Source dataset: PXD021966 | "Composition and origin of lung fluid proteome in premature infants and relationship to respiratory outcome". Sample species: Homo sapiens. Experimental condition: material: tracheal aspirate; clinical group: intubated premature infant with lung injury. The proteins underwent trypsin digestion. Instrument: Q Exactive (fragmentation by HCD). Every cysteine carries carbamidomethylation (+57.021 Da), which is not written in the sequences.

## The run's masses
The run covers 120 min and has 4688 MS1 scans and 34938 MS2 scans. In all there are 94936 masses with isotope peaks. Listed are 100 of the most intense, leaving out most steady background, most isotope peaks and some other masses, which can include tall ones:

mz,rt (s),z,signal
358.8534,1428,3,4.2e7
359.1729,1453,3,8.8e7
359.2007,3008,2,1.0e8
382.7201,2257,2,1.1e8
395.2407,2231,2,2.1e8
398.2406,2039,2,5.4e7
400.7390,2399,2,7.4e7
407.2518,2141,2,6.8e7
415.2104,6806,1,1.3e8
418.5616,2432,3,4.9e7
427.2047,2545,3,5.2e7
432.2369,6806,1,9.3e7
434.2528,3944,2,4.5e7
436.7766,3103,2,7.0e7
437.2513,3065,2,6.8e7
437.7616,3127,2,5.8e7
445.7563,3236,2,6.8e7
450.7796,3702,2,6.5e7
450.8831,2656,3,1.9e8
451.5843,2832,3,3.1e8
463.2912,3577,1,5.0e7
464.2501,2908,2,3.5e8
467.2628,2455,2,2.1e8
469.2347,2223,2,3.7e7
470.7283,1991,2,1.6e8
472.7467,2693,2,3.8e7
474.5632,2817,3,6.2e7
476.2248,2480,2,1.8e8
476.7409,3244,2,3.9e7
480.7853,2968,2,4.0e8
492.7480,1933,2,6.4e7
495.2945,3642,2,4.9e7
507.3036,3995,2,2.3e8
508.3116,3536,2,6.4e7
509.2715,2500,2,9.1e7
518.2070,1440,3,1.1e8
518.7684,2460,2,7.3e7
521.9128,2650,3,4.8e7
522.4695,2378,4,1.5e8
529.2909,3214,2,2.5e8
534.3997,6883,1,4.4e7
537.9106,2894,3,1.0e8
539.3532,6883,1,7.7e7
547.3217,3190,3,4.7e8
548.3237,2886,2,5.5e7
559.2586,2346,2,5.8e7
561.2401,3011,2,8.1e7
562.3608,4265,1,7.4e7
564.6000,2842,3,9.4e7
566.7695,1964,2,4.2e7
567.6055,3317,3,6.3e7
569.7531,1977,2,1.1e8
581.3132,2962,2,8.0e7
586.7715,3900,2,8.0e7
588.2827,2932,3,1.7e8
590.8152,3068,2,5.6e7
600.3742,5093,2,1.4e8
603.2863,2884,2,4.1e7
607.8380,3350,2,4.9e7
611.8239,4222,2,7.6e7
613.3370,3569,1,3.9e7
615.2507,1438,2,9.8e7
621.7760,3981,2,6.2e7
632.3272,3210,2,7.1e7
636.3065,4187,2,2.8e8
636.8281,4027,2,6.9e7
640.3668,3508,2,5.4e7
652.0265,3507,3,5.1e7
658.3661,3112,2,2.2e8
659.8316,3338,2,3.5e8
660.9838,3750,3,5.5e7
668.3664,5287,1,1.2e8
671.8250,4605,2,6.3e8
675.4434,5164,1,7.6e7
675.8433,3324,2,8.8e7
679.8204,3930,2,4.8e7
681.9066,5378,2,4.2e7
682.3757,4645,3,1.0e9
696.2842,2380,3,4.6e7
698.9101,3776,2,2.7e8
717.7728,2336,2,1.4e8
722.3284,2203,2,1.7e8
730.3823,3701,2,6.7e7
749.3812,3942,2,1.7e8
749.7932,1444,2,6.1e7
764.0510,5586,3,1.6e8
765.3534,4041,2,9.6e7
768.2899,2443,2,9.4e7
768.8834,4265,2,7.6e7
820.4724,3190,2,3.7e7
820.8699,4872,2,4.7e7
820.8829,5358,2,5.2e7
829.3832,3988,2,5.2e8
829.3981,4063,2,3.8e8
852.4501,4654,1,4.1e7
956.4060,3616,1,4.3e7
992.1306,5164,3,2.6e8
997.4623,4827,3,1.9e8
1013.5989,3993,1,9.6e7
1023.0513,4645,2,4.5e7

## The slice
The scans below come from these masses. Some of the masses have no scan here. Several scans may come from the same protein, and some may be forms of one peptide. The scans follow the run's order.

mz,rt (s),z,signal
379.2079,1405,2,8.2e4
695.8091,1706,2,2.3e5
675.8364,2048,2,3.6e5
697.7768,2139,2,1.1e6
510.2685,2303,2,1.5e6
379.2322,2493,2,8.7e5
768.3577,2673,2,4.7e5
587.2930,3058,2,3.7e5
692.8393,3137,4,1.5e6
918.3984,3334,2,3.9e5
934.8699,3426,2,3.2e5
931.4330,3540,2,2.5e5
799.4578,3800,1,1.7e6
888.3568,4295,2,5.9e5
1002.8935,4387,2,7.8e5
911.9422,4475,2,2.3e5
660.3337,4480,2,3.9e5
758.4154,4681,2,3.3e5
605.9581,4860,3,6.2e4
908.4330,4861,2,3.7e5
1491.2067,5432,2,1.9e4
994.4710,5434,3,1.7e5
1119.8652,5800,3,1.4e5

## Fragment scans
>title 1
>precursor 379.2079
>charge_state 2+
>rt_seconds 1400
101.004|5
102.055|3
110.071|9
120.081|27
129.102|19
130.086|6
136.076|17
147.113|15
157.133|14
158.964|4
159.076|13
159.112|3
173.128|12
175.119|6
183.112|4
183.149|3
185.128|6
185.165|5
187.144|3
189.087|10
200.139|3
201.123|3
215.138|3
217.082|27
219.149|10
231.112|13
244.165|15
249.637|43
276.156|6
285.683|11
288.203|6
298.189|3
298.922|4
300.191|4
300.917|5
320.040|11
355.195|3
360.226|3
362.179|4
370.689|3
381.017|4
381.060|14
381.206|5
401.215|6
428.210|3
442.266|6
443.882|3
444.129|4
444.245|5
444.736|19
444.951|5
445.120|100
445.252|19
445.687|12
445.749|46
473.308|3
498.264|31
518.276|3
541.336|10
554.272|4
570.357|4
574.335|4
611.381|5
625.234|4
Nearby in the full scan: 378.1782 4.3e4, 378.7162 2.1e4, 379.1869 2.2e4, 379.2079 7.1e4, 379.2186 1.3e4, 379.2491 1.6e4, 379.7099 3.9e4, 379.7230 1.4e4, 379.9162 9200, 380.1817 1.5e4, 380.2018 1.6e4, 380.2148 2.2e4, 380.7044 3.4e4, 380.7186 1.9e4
Proposed peptide: SEVPTPK 30%; alternatively ESSPLPK 20%
From: High mobility group protein HMG-I/HMG-Y (HMGA1, P17096), if the peptide is right
Annotated peaks for the leading candidate:
102.055 imm E
129.102 y1-H2O+
130.086 y1-NH3+
147.113 y1+
189.087 a2+
217.082 b2+
244.165 y2+
442.266 y4+
541.336 y5+

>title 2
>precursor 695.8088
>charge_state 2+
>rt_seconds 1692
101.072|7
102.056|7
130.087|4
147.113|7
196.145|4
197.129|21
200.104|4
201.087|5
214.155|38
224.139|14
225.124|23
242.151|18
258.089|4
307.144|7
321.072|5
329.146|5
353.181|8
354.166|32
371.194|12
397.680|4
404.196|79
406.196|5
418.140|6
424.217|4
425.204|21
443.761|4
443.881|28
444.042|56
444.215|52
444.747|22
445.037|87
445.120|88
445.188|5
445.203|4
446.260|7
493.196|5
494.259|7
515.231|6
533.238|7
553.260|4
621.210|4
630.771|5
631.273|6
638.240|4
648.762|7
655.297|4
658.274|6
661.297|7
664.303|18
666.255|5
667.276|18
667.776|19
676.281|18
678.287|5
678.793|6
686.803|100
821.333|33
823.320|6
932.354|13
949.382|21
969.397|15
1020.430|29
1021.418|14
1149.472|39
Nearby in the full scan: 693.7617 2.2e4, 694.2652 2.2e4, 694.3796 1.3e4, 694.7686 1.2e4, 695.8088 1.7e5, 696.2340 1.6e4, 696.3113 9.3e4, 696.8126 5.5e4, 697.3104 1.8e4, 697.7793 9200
Proposed peptide: QLEAQCQEPCK 99%
From: Fibrinogen gamma chain (FGG, P02679)
Annotated peaks:
101.072 a1+
102.056 imm E
130.087 y1-NH3+
147.113 y1+
200.104 internal AQ
201.087 internal EA
214.155 a2+
224.139 b2-H2O+
225.124 b2-NH3+
242.151 b2+
258.089 internal PC
307.144 y2+
329.146 internal EAQ
353.181 b3-H2O+
354.166 b3-NH3+
371.194 b3+
404.196 y3+
418.140 internal CQE
424.217 b4-H2O+
425.204 b4-NH3+
515.231 y4-H2O+
533.238 y4+
553.260 b5-NH3+
661.297 y5+
686.803 p-H2O++
821.333 y6+
932.354 y7-NH3+
949.382 y7+
969.397 b8-H2O+
1020.430 y8+
1149.472 y9+

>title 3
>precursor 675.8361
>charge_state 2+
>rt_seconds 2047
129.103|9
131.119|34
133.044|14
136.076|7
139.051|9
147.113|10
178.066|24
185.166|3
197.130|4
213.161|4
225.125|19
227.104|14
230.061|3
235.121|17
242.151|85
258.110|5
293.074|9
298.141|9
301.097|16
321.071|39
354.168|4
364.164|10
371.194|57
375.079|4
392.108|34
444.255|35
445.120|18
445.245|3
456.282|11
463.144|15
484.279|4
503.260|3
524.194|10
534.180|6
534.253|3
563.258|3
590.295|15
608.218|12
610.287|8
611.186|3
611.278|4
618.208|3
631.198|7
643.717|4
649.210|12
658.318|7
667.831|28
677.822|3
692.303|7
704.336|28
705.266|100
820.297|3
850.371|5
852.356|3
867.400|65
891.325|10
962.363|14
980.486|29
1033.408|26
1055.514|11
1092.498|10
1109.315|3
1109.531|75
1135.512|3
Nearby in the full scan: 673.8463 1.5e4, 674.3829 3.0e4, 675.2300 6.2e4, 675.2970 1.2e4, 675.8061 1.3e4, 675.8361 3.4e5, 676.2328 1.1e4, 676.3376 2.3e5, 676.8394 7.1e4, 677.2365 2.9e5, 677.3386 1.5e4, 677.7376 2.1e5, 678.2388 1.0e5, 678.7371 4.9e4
Proposed peptide: LQEIYNSNNQK 99%
From: Fibrinogen gamma chain (FGG, P02679)
Annotated peaks:
129.103 y1-H2O+
136.076 imm Y
147.113 y1+
225.125 b2-NH3+
242.151 b2+
258.110 internal QE
354.168 b3-NH3+
371.194 b3+
456.282 a4+
484.279 b4+
503.260 y4+
590.295 y5+
610.287 y10-H2O++
704.336 y6+
850.371 y7-NH3+
867.400 y7+
980.486 y8+
1092.498 y9-NH3+
1109.531 y9+

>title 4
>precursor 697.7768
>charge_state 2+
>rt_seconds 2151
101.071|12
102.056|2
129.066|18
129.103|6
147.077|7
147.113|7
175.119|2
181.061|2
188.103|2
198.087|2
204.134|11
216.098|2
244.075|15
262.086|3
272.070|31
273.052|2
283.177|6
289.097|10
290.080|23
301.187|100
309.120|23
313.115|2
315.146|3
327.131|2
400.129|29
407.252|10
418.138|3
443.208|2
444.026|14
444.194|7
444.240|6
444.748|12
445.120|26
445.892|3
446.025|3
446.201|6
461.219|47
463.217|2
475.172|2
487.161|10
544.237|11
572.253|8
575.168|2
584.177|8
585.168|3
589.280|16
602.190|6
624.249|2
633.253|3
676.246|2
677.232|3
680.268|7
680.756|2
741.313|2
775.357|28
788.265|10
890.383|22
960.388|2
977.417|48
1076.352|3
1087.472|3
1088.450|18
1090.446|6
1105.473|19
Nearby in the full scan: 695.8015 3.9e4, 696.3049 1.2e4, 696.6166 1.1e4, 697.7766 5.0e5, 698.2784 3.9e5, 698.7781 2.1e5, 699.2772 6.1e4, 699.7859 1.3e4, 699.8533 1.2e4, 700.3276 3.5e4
Proposed peptide: ECQSDWQCPGK 99%
From: Antileukoproteinase (SLPI, P03973)
Annotated peaks:
101.071 imm Q
102.056 a1+
129.103 y1-H2O+
147.113 y1+
188.103 internal QS-CO
198.087 internal QS-H2O
204.134 y2+
216.098 internal QS
262.086 a2+
272.070 b2-H2O+
283.177 y3-H2O+
289.097 internal CQ
290.080 b2+
301.187 y3+
315.146 internal WQ
400.129 b3-H2O+
418.138 b3+
443.208 y4-H2O+
444.194 y4-NH3+
461.219 y4+
487.161 b4-H2O+
544.237 y9-H2O++
572.253 y5-NH3+
589.280 y5+
602.190 b5-H2O+
624.249 y10-H2O++
633.253 y10++
775.357 y6+
788.265 b6-H2O+
890.383 y7+
960.388 y8-NH3+
977.417 y8+
1076.352 b8-H2O+
1087.472 y9-H2O+
1088.450 y9-NH3+
1105.473 y9+

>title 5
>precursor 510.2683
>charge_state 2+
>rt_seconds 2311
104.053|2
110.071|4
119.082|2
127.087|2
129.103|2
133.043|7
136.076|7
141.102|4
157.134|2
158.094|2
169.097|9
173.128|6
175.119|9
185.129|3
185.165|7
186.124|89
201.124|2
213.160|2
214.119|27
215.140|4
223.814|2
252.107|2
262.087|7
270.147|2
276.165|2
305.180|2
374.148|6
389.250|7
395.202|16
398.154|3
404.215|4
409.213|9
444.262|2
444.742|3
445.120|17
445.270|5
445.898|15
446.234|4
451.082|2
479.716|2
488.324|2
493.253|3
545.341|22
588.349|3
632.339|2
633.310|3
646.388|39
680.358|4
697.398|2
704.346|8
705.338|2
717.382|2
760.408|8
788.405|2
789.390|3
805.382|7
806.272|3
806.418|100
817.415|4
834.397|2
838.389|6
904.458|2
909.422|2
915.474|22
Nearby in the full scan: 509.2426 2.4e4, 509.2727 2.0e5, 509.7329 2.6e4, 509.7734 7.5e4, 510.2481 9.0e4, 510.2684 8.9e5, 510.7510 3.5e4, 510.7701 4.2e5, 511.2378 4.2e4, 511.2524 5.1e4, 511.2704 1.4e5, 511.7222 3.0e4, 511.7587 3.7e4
Proposed peptide: NVCTGVLTR 99%
From: Azurocidin (AZU1, P20160)
Annotated peaks:
133.043 imm C(cam)
158.094 y1-NH3+
175.119 y1+
185.165 internal VL-CO
186.124 a2+
213.160 internal VL
214.119 b2+
215.140 internal LT
262.087 internal CT
276.165 y2+
374.148 b3+
389.250 y3+
395.202 y7-NH3++
488.324 y4+
545.341 y5+
646.388 y6+
788.405 y7-H2O+
789.390 y7-NH3+
806.418 y7+

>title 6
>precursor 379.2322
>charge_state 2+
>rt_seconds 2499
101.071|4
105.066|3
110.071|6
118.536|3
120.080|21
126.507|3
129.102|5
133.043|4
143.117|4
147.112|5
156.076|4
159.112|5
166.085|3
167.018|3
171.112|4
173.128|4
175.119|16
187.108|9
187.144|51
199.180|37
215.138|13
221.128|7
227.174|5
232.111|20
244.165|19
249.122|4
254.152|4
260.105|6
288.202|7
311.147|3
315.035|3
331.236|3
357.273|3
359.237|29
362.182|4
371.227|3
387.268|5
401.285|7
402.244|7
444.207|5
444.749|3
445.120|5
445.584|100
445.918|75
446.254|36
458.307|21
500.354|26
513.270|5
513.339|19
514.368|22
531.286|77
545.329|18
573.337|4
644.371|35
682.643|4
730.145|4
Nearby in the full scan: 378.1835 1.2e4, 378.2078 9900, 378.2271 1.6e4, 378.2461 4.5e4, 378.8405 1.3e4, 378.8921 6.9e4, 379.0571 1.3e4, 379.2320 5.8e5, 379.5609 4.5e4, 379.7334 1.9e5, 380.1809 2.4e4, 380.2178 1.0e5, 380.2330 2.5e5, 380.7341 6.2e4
Proposed peptide: LGEVAIR 45%; alternatively LGEVALR 45%
From: Copine-3 (CPNE3, O75131) (or a close relative)
Annotated peaks for the leading candidate:
143.117 a2+
171.112 b2+
175.119 y1+
288.202 y2+
359.237 y3+
458.307 y4+
644.371 y6+

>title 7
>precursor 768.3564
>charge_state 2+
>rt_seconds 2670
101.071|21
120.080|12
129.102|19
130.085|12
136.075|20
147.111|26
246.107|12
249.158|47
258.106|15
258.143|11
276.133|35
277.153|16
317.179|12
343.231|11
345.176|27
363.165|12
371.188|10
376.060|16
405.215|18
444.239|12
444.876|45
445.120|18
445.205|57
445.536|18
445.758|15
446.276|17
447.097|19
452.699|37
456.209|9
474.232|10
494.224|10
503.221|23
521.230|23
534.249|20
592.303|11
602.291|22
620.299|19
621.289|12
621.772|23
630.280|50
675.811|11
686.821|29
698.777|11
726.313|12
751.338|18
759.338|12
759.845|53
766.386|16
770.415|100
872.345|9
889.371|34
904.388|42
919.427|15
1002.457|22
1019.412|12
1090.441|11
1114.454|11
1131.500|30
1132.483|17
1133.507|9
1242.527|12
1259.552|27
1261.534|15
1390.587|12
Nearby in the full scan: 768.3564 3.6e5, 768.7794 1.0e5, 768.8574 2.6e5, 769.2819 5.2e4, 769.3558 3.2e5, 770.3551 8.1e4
Proposed peptide: no peptide assigned

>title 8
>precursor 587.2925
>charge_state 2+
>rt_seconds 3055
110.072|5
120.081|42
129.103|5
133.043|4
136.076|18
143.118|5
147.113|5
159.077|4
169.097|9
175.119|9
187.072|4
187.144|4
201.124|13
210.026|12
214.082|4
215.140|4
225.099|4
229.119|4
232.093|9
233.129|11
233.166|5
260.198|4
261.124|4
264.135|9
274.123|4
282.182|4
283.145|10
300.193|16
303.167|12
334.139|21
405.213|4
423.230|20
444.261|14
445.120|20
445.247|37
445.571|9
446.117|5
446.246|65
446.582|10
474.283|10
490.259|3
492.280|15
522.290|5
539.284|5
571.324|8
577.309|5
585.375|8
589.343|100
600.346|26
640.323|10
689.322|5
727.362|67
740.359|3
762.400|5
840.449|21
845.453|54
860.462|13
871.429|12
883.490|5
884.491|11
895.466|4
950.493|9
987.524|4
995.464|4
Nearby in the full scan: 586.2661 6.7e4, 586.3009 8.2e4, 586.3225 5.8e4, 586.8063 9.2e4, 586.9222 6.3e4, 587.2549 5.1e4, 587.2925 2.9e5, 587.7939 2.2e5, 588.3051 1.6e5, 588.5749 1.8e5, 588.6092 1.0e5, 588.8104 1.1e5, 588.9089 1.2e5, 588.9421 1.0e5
Proposed peptide: ADFLSTYQTK 99%
From: Fibrinogen gamma chain (FGG, P02679)
Annotated peaks:
120.081 imm F
129.103 y1-H2O+
136.076 imm Y
147.113 y1+
159.077 a2+
187.072 b2+
334.139 b3+
539.284 y4+
640.323 y5+
727.362 y6+
840.449 y7+
987.524 y8+

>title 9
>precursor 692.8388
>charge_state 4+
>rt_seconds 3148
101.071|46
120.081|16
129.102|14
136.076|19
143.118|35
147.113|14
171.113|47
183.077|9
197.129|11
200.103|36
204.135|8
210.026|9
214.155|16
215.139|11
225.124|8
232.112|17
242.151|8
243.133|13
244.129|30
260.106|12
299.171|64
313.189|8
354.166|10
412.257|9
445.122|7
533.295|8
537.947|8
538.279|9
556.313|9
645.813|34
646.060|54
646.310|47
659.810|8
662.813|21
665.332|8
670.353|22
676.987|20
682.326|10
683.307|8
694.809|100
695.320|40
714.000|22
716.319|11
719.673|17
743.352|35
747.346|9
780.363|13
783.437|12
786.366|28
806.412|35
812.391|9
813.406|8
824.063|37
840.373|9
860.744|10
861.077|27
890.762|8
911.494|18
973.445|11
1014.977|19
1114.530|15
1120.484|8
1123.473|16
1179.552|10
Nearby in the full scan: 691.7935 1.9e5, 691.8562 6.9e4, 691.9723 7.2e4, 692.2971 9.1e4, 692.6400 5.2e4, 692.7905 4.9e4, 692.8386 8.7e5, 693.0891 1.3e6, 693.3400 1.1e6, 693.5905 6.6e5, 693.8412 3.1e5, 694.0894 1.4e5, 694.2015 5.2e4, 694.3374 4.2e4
Proposed peptide: VAQLEAQCQEPCKDTVQIHDITGK 99%
From: Fibrinogen gamma chain (FGG, P02679)
Annotated peaks:
101.071 imm Q
129.102 y1-H2O+
143.118 a2+
147.113 y1+
171.113 b2+
204.135 y2+
299.171 b3+
313.189 internal AQL
412.257 b4+
533.295 y5+
537.947 y14+++
538.279 y14+++ M+1
556.313 y10++
670.353 y6+
676.987 y17+++
719.673 y18+++
743.352 y19+++
783.437 y7+
786.366 y20+++
806.412 y14++
824.063 y21+++
911.494 y8+
1014.977 y17++
1114.530 y19++

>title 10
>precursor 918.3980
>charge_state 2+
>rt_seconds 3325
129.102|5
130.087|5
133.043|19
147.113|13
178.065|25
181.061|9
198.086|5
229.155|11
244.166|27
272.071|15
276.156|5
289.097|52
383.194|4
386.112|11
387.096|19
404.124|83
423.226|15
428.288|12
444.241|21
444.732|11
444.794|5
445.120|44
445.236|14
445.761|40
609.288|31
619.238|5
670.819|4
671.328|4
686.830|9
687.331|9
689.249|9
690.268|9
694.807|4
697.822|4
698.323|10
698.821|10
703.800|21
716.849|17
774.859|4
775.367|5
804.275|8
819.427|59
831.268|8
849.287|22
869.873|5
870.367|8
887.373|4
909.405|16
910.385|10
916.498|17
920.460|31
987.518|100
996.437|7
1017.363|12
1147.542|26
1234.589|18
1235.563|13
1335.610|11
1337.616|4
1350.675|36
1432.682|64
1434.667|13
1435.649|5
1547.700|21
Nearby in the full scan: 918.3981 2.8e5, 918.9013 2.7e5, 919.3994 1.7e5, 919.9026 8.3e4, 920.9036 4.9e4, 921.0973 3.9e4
Proposed peptide: CQDPTSCPAPIGEFEK 99%
From: SPARC (SPARC, P09486)
Annotated peaks:
129.102 y1-H2O+
130.087 y1-NH3+
133.043 a1+
147.113 y1+
272.071 b2-NH3+
276.156 y2+
289.097 b2+
386.112 b3-H2O+
387.096 b3-NH3+
404.124 b3+
423.226 y3+
609.288 y5+
689.249 b6+
716.849 y13++
819.427 y7+
831.268 b7-H2O+
849.287 b7+
909.405 p-H2O++
987.518 y9+
1017.363 b9+
1147.542 y10+
1234.589 y11+
1335.610 y12+
1432.682 y13+
1547.700 y14+

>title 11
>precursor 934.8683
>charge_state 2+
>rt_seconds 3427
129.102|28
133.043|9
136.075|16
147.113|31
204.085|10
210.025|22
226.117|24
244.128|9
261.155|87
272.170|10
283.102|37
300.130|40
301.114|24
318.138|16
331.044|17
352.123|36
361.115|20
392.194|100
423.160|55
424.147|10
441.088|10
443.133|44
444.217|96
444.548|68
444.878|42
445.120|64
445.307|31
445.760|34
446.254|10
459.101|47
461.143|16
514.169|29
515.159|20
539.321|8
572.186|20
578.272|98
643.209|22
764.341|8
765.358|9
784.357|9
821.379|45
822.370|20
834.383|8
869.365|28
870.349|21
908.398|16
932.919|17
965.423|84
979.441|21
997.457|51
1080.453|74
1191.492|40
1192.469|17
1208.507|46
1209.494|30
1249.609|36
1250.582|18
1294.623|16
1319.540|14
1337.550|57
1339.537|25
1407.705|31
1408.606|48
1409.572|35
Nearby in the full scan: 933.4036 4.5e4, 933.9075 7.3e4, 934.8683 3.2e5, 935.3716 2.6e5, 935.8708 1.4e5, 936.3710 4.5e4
Proposed peptide: EGNCAEQDGSGWWMNK 99%
From: Fibrinogen gamma chain (FGG, P02679)
Annotated peaks:
129.102 y1-H2O+
133.043 imm C(cam)
147.113 y1+
244.128 y2-NH3+
261.155 y2+
283.102 b3-H2O+
301.114 b3+
361.115 internal CAE
392.194 y3+
443.133 b4-H2O+
461.143 b4+
514.169 b5-H2O+
515.159 b5-NH3+
578.272 y4+
643.209 b6-H2O+
764.341 y5+
821.379 y6+
870.349 y15++
908.398 y7+
965.423 y8+
1080.453 y9+
1191.492 y10-NH3+
1208.507 y10+
1319.540 y11-H2O+
1337.550 y11+
1408.606 y12+

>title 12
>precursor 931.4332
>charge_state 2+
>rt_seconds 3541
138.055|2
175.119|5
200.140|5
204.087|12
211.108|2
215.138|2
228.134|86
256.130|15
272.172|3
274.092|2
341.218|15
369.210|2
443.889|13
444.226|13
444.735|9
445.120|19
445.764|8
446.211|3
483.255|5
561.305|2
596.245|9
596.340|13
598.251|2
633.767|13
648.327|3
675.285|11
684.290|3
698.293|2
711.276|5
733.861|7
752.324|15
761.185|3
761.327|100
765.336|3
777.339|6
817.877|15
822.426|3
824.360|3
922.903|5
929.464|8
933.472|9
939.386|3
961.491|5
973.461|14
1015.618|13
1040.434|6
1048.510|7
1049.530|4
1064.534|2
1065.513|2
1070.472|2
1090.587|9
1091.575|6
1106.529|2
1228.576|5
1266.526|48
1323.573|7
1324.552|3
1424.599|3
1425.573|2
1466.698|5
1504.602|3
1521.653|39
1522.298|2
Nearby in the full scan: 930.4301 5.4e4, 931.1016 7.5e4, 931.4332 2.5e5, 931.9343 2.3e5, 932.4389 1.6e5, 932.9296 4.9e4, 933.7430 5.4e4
Proposed peptide: INIPGTPETDIDSSCSR 99%
From: Adhesion G protein-coupled receptor F5 (ADGRF5, Q8IZF2)
Annotated peaks:
175.119 y1+
200.140 a2+
211.108 b2-NH3+
228.134 b2+
256.130 internal PGT
341.218 b3+
596.245 y5+
596.340 b6+
633.767 y11++
675.285 y12-H2O++
684.290 y12++
711.276 y6+
752.324 y14-H2O++
761.327 y14++
817.877 y15++
822.426 b8+
824.360 y7+
939.386 y8+
1040.434 y9+
1266.526 y11+
1424.599 y13+
1521.653 y14+

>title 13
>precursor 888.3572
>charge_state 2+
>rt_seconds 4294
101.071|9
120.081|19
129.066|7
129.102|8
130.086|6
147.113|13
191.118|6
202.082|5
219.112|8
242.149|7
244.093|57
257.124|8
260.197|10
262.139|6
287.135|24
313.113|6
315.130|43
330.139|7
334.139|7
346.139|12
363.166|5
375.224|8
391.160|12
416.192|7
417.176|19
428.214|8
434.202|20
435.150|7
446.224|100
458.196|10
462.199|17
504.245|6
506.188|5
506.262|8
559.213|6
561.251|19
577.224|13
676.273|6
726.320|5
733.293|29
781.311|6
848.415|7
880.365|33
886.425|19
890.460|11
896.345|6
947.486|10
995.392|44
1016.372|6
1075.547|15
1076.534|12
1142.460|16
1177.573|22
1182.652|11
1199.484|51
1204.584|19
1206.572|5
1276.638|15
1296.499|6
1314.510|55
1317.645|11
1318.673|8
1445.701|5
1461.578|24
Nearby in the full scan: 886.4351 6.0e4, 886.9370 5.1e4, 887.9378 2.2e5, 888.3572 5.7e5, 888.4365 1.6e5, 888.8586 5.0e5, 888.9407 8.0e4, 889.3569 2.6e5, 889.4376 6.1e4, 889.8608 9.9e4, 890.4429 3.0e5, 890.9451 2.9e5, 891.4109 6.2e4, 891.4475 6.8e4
Proposed peptide: AGDAFDGFDFGDDPSDK 99%
From: Fibrinogen gamma chain (FGG, P02679)
Annotated peaks:
101.071 a2+
120.081 imm F
129.066 b2+
129.102 y1-H2O+
130.086 y1-NH3+
147.113 y1+
191.118 internal AF-CO
219.112 internal AF
244.093 b3+
262.139 y2+
287.135 a4+
315.130 b4+
334.139 internal DAF
391.160 internal GDAF
428.214 y4-H2O+
434.202 a5+
435.150 internal DGFD
446.224 y4+
462.199 b5+
559.213 b6-H2O+
561.251 y5+
577.224 b6+
676.273 y6+
733.293 y7+
781.311 b8+
880.365 y8+
896.345 b9+
995.392 y9+
1142.460 y10+
1199.484 y11+
1296.499 y12-H2O+
1314.510 y12+
1461.578 y13+

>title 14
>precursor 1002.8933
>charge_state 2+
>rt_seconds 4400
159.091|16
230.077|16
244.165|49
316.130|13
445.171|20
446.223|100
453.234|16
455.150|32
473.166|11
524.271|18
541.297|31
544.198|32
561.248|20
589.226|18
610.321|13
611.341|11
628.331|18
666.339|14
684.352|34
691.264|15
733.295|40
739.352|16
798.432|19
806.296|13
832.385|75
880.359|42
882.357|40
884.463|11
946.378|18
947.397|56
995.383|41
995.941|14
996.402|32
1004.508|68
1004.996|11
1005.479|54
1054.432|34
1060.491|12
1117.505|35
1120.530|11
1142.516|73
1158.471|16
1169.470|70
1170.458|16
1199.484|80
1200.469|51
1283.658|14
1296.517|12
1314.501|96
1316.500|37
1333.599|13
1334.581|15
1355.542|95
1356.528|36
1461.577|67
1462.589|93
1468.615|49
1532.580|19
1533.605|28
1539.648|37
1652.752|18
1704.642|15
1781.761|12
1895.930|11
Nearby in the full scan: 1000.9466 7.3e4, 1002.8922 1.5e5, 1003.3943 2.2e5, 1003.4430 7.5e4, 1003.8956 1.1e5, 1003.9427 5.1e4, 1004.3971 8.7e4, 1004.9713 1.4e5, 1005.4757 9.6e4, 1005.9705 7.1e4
Against scan 13, this peptide measures about 229.07 Da heavier. Recurring here: scan 13's y4+, y5+, y7+, y8+, y9+, y11+, y12+ and y13+. Shifted by that mass: that scan's b3+ to 473.166 (b6+ here), b4+ to 544.198 (b7+ here), b5+ to 691.264 (b8+ here), b6+ to 806.296 (b9+ here).
Proposed peptide: GGDAGDAFDGFDFGDDPSDK 99%
From: Fibrinogen gamma chain (FGG, P02679)
Annotated peaks:
230.077 b3+
446.223 y4+
455.150 b6-H2O+
473.166 b6+
544.198 b7+
561.248 y5+
691.264 b8+
733.295 y7+
806.296 b9+
880.359 y8+
995.383 y9+
1199.484 y11+
1296.517 y12-H2O+
1314.501 y12+
1461.577 y13+
1462.589 y13+ M+1
1704.642 y16+

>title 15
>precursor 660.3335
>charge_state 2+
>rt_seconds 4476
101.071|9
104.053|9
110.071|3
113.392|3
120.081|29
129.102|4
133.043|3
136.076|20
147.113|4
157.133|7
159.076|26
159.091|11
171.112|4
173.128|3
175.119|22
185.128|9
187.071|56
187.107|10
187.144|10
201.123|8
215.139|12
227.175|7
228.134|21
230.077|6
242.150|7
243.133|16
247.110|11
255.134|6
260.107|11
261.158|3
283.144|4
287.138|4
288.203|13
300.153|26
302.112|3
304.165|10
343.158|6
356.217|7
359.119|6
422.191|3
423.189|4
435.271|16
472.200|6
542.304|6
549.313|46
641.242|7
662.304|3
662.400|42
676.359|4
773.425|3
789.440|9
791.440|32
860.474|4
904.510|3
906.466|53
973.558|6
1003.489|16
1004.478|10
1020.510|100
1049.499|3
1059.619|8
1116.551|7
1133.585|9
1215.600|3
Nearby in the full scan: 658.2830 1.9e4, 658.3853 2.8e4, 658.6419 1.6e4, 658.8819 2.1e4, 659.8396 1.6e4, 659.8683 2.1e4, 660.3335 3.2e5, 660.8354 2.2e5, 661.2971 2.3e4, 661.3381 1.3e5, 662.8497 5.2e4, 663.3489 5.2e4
Proposed peptide: DALNDEINFLR 99%
From: Keratin, type II cytoskeletal 7 (KRT7, P08729) (or a close relative)
Annotated peaks:
120.081 imm F
157.133 internal AL-CO
159.076 a2+
175.119 y1+
185.128 internal AL
187.071 b2+
215.139 internal EI-CO
228.134 internal LN
230.077 internal ND
243.133 internal EI
261.158 internal FL
288.203 y2+
300.153 b3+
343.158 internal LND
359.119 internal NDE
435.271 y3+
472.200 internal LNDE
549.313 y4+
641.242 b6-NH3+
662.400 y5+
773.425 y6-H2O+
791.440 y6+
906.466 y7+
1003.489 y8-NH3+
1020.510 y8+
1133.585 y9+

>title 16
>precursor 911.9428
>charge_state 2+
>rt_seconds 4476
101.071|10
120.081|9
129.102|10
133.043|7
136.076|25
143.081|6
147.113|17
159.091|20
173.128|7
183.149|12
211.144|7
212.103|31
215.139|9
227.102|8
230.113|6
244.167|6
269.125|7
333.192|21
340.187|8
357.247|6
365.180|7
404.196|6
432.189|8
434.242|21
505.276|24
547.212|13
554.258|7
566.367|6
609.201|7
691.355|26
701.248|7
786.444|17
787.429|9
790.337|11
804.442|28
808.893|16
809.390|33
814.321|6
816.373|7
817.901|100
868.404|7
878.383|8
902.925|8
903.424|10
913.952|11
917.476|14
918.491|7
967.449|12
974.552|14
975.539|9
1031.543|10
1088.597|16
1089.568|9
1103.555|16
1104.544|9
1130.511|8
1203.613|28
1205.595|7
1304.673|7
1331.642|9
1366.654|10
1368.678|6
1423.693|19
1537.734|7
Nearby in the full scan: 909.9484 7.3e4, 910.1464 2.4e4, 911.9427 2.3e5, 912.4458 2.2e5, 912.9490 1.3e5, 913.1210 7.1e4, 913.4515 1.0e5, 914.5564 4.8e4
Proposed peptide: STPNGYDNGIIWATWK 99%
From: Fibrinogen gamma chain (FGG, P02679)
Annotated peaks:
129.102 y1-H2O+
136.076 imm Y
147.113 y1+
159.091 imm W
212.103 internal PN
269.125 internal PNG
333.192 y2+
432.189 internal PNGY
434.242 y3+
505.276 y4+
547.212 internal PNGYD
691.355 y5+
804.442 y6+
808.893 y14-H2O++
809.390 y14-NH3++
817.901 y14++
902.925 p-H2O++
903.424 p-NH3++
974.552 y8+
1088.597 y9+
1203.613 y10+
1423.693 y12+
1537.734 y13+

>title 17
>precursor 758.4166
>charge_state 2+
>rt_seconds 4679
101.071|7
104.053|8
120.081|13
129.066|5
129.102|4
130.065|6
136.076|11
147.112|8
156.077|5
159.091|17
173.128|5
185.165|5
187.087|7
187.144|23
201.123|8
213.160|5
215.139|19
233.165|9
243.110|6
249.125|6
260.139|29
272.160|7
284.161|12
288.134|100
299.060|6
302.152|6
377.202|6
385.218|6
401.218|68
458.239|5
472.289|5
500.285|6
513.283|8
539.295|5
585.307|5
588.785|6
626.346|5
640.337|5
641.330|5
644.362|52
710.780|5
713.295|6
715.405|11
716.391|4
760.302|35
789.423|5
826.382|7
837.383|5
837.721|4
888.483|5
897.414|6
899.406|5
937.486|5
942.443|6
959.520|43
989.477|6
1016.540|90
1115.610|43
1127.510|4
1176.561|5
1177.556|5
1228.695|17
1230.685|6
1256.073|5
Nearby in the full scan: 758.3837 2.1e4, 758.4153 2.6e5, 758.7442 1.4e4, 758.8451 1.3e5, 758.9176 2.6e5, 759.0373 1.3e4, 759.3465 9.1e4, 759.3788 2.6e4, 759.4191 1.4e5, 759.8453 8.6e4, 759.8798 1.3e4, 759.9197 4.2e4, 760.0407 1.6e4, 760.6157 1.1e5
Proposed peptide: TWLVGPFAPGITEK 99%
From: Perilipin-3 (PLIN3, O60664)
Annotated peaks:
120.081 imm F
129.102 y1-H2O+
147.112 y1+
159.091 imm W
185.165 internal LV-CO
187.144 internal IT-CO
213.160 internal LV
215.139 internal IT
260.139 a2+
272.160 internal GIT
288.134 b2+
302.152 internal GPF
377.202 y3+
401.218 b3+
472.289 a4+
500.285 b4+
539.295 b5-H2O+
626.346 y6-H2O+
644.362 y6+
715.405 y7+
959.520 y9+
1016.540 y10+
1115.610 y11+
1228.695 y12+

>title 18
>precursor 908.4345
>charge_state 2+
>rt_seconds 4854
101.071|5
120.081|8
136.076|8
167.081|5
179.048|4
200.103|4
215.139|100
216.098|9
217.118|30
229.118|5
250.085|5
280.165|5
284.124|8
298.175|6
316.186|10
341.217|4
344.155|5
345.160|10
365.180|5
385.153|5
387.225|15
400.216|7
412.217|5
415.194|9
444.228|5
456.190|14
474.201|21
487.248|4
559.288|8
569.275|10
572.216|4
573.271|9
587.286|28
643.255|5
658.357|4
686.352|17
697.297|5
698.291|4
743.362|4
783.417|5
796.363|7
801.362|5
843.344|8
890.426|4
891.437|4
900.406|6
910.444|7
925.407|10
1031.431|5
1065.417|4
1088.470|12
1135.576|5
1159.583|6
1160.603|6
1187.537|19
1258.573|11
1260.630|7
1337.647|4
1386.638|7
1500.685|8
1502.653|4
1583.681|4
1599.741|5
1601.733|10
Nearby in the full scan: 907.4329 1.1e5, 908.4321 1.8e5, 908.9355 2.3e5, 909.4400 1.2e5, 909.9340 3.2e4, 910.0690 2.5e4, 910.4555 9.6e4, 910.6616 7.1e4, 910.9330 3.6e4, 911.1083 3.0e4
Proposed peptide: EALDHMVEYVAQNTPV 98%
From: Perilipin-3 (PLIN3, O60664)
Annotated peaks:
101.071 imm Q
136.076 imm Y
215.139 y2+
298.175 y3-H2O+
316.186 y3+
344.155 internal QNT
412.217 y4-H2O+
415.194 internal AQNT
697.297 b6+
796.363 b7+
801.362 b14++
925.407 b8+
1088.470 b9+
1187.537 b10+
1258.573 b11+
1386.638 b12+
1500.685 b13+
1601.733 b14+

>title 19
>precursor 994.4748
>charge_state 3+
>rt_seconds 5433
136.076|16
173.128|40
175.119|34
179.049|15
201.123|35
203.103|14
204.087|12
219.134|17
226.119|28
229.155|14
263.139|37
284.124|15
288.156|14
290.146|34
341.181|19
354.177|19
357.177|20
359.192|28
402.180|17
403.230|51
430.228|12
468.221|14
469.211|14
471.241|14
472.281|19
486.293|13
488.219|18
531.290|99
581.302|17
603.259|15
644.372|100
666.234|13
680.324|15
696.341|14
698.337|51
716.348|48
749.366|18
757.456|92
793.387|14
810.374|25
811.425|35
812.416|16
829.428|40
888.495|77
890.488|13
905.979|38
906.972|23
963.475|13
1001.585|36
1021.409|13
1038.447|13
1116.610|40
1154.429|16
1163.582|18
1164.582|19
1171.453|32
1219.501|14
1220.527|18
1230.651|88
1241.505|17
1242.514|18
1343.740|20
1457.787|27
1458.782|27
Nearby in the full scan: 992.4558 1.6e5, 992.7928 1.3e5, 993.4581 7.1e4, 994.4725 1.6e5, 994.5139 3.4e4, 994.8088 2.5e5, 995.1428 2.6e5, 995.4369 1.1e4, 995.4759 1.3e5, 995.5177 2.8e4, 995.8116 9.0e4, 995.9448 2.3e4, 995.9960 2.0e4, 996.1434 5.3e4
Proposed peptide: SISSMSENGYDPQQNLNDLMLLQLDR 99%
From: Azurocidin (AZU1, P20160)
Annotated peaks:
136.076 imm Y
173.128 a2+
175.119 y1+
201.123 b2+
226.119 internal PQ
288.156 b3+
290.146 y2+
354.177 internal PQQ
357.177 b4-H2O+
403.230 y3+
468.221 internal PQQN
488.219 b5-H2O+
531.290 y4+
581.302 internal PQQNL
644.372 y5+
757.456 y6+
888.495 y7+
905.979 y15++
1001.585 y8+
1116.610 y9+
1154.429 b11-NH3+
1171.453 b11+
1230.651 y10+
1343.740 y11+
1457.787 y12+
1458.782 y12+ M+1

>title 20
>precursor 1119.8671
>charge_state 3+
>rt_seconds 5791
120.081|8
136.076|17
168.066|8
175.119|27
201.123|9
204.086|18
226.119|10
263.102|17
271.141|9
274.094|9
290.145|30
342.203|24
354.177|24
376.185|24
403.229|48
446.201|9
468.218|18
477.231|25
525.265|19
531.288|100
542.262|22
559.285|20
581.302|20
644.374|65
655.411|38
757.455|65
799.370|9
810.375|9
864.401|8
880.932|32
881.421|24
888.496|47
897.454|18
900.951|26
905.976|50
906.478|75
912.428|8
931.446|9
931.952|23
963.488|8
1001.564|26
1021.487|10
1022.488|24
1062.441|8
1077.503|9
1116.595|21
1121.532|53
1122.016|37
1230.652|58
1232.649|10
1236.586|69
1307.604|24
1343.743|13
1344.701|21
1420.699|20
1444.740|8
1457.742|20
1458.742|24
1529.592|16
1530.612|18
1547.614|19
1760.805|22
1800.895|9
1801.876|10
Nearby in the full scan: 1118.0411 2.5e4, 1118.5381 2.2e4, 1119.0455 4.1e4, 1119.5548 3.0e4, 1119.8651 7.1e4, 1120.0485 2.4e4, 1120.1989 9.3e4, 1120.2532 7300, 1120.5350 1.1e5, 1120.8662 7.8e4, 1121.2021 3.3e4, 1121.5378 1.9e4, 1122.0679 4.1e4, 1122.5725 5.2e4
Against scan 19, the neutral mass is about 376.18 Da heavier. The peaks in common include scan 19's y4+, y5+, y6+, y7+, y9+, y10+, y11+ and y15++. Shifted by that mass: scan 19's b11+ to 1547.614 (b14+ here).
Proposed peptide: QTFSISSMSENGYDPQQNLNDLMLLQLDR 90%
From: Azurocidin (AZU1, P20160)
Annotated peaks:
120.081 imm F
136.076 imm Y
175.119 y1+
201.123 internal SI
226.119 internal PQ
290.145 y2+
354.177 internal PQQ
403.229 y3+
446.201 b4-H2O+
468.218 internal PQQN
531.288 y4+
559.285 b5-H2O+
581.302 internal PQQNL
644.374 y5+
757.455 y6+
888.496 y7+
897.454 y15-NH3++
905.976 y15++
906.478 y15++ M+1
963.488 y16++
1116.595 y9+
1230.652 y10+
1343.743 y11+
1530.612 b14-NH3+
1547.614 b14+

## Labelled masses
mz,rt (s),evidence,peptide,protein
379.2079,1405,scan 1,SEVPTPK (only a guess),"HMGA1, if the peptide is right"
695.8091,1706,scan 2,QLEAQCQEPCK,FGG
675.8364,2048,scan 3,LQEIYNSNNQK,FGG
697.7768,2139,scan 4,ECQSDWQCPGK,SLPI
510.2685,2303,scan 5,NVCTGVLTR,AZU1
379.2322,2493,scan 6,LGEVAIR (I or L uncertain),CPNE3 (or a close relative)
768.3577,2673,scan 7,unknown,-
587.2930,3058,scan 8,ADFLSTYQTK,FGG
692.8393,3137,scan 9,VAQLEAQCQEPCKDTVQIHDITGK,FGG
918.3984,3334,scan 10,CQDPTSCPAPIGEFEK,SPARC
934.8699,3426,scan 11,EGNCAEQDGSGWWMNK,FGG
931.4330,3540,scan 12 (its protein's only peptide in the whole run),INIPGTPETDIDSSCSR,ADGRF5 (rests on one peptide)
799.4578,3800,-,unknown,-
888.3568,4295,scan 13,AGDAFDGFDFGDDPSDK,FGG
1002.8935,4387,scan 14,GGDAGDAFDGFDFGDDPSDK,FGG
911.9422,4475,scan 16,STPNGYDNGIIWATWK,FGG
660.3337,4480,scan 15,DALNDEINFLR,KRT7 (or a close relative)
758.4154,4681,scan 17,TWLVGPFAPGITEK,PLIN3
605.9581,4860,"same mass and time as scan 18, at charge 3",EALDHMVEYVAQNTPV,PLIN3
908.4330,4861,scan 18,EALDHMVEYVAQNTPV,PLIN3
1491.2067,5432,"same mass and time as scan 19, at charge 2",SISSMSENGYDPQQNLNDLMLLQLDR,AZU1
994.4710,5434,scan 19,SISSMSENGYDPQQNLNDLMLLQLDR,AZU1
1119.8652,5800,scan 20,QTFSISSMSENGYDPQQNLNDLMLLQLDR,AZU1

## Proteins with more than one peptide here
- Scans 2, 3, 8, 9, 11, 13, 14 and 16: 8 peptides of Fibrinogen gamma chain (FGG, P02679). These scans cover residues 52-61, 136-146, 154-177, 309-328, 349-364 and 384-399 of its 453 residues.
- Scans 5, 19 and 20: 3 peptides of Azurocidin (AZU1, P20160). These scans cover residues 95-123 and 184-192 of its 251 residues.
- Scans 17 and 18: 2 peptides of Perilipin-3 (PLIN3, O60664). These scans cover residues 399-428 of its 434 residues.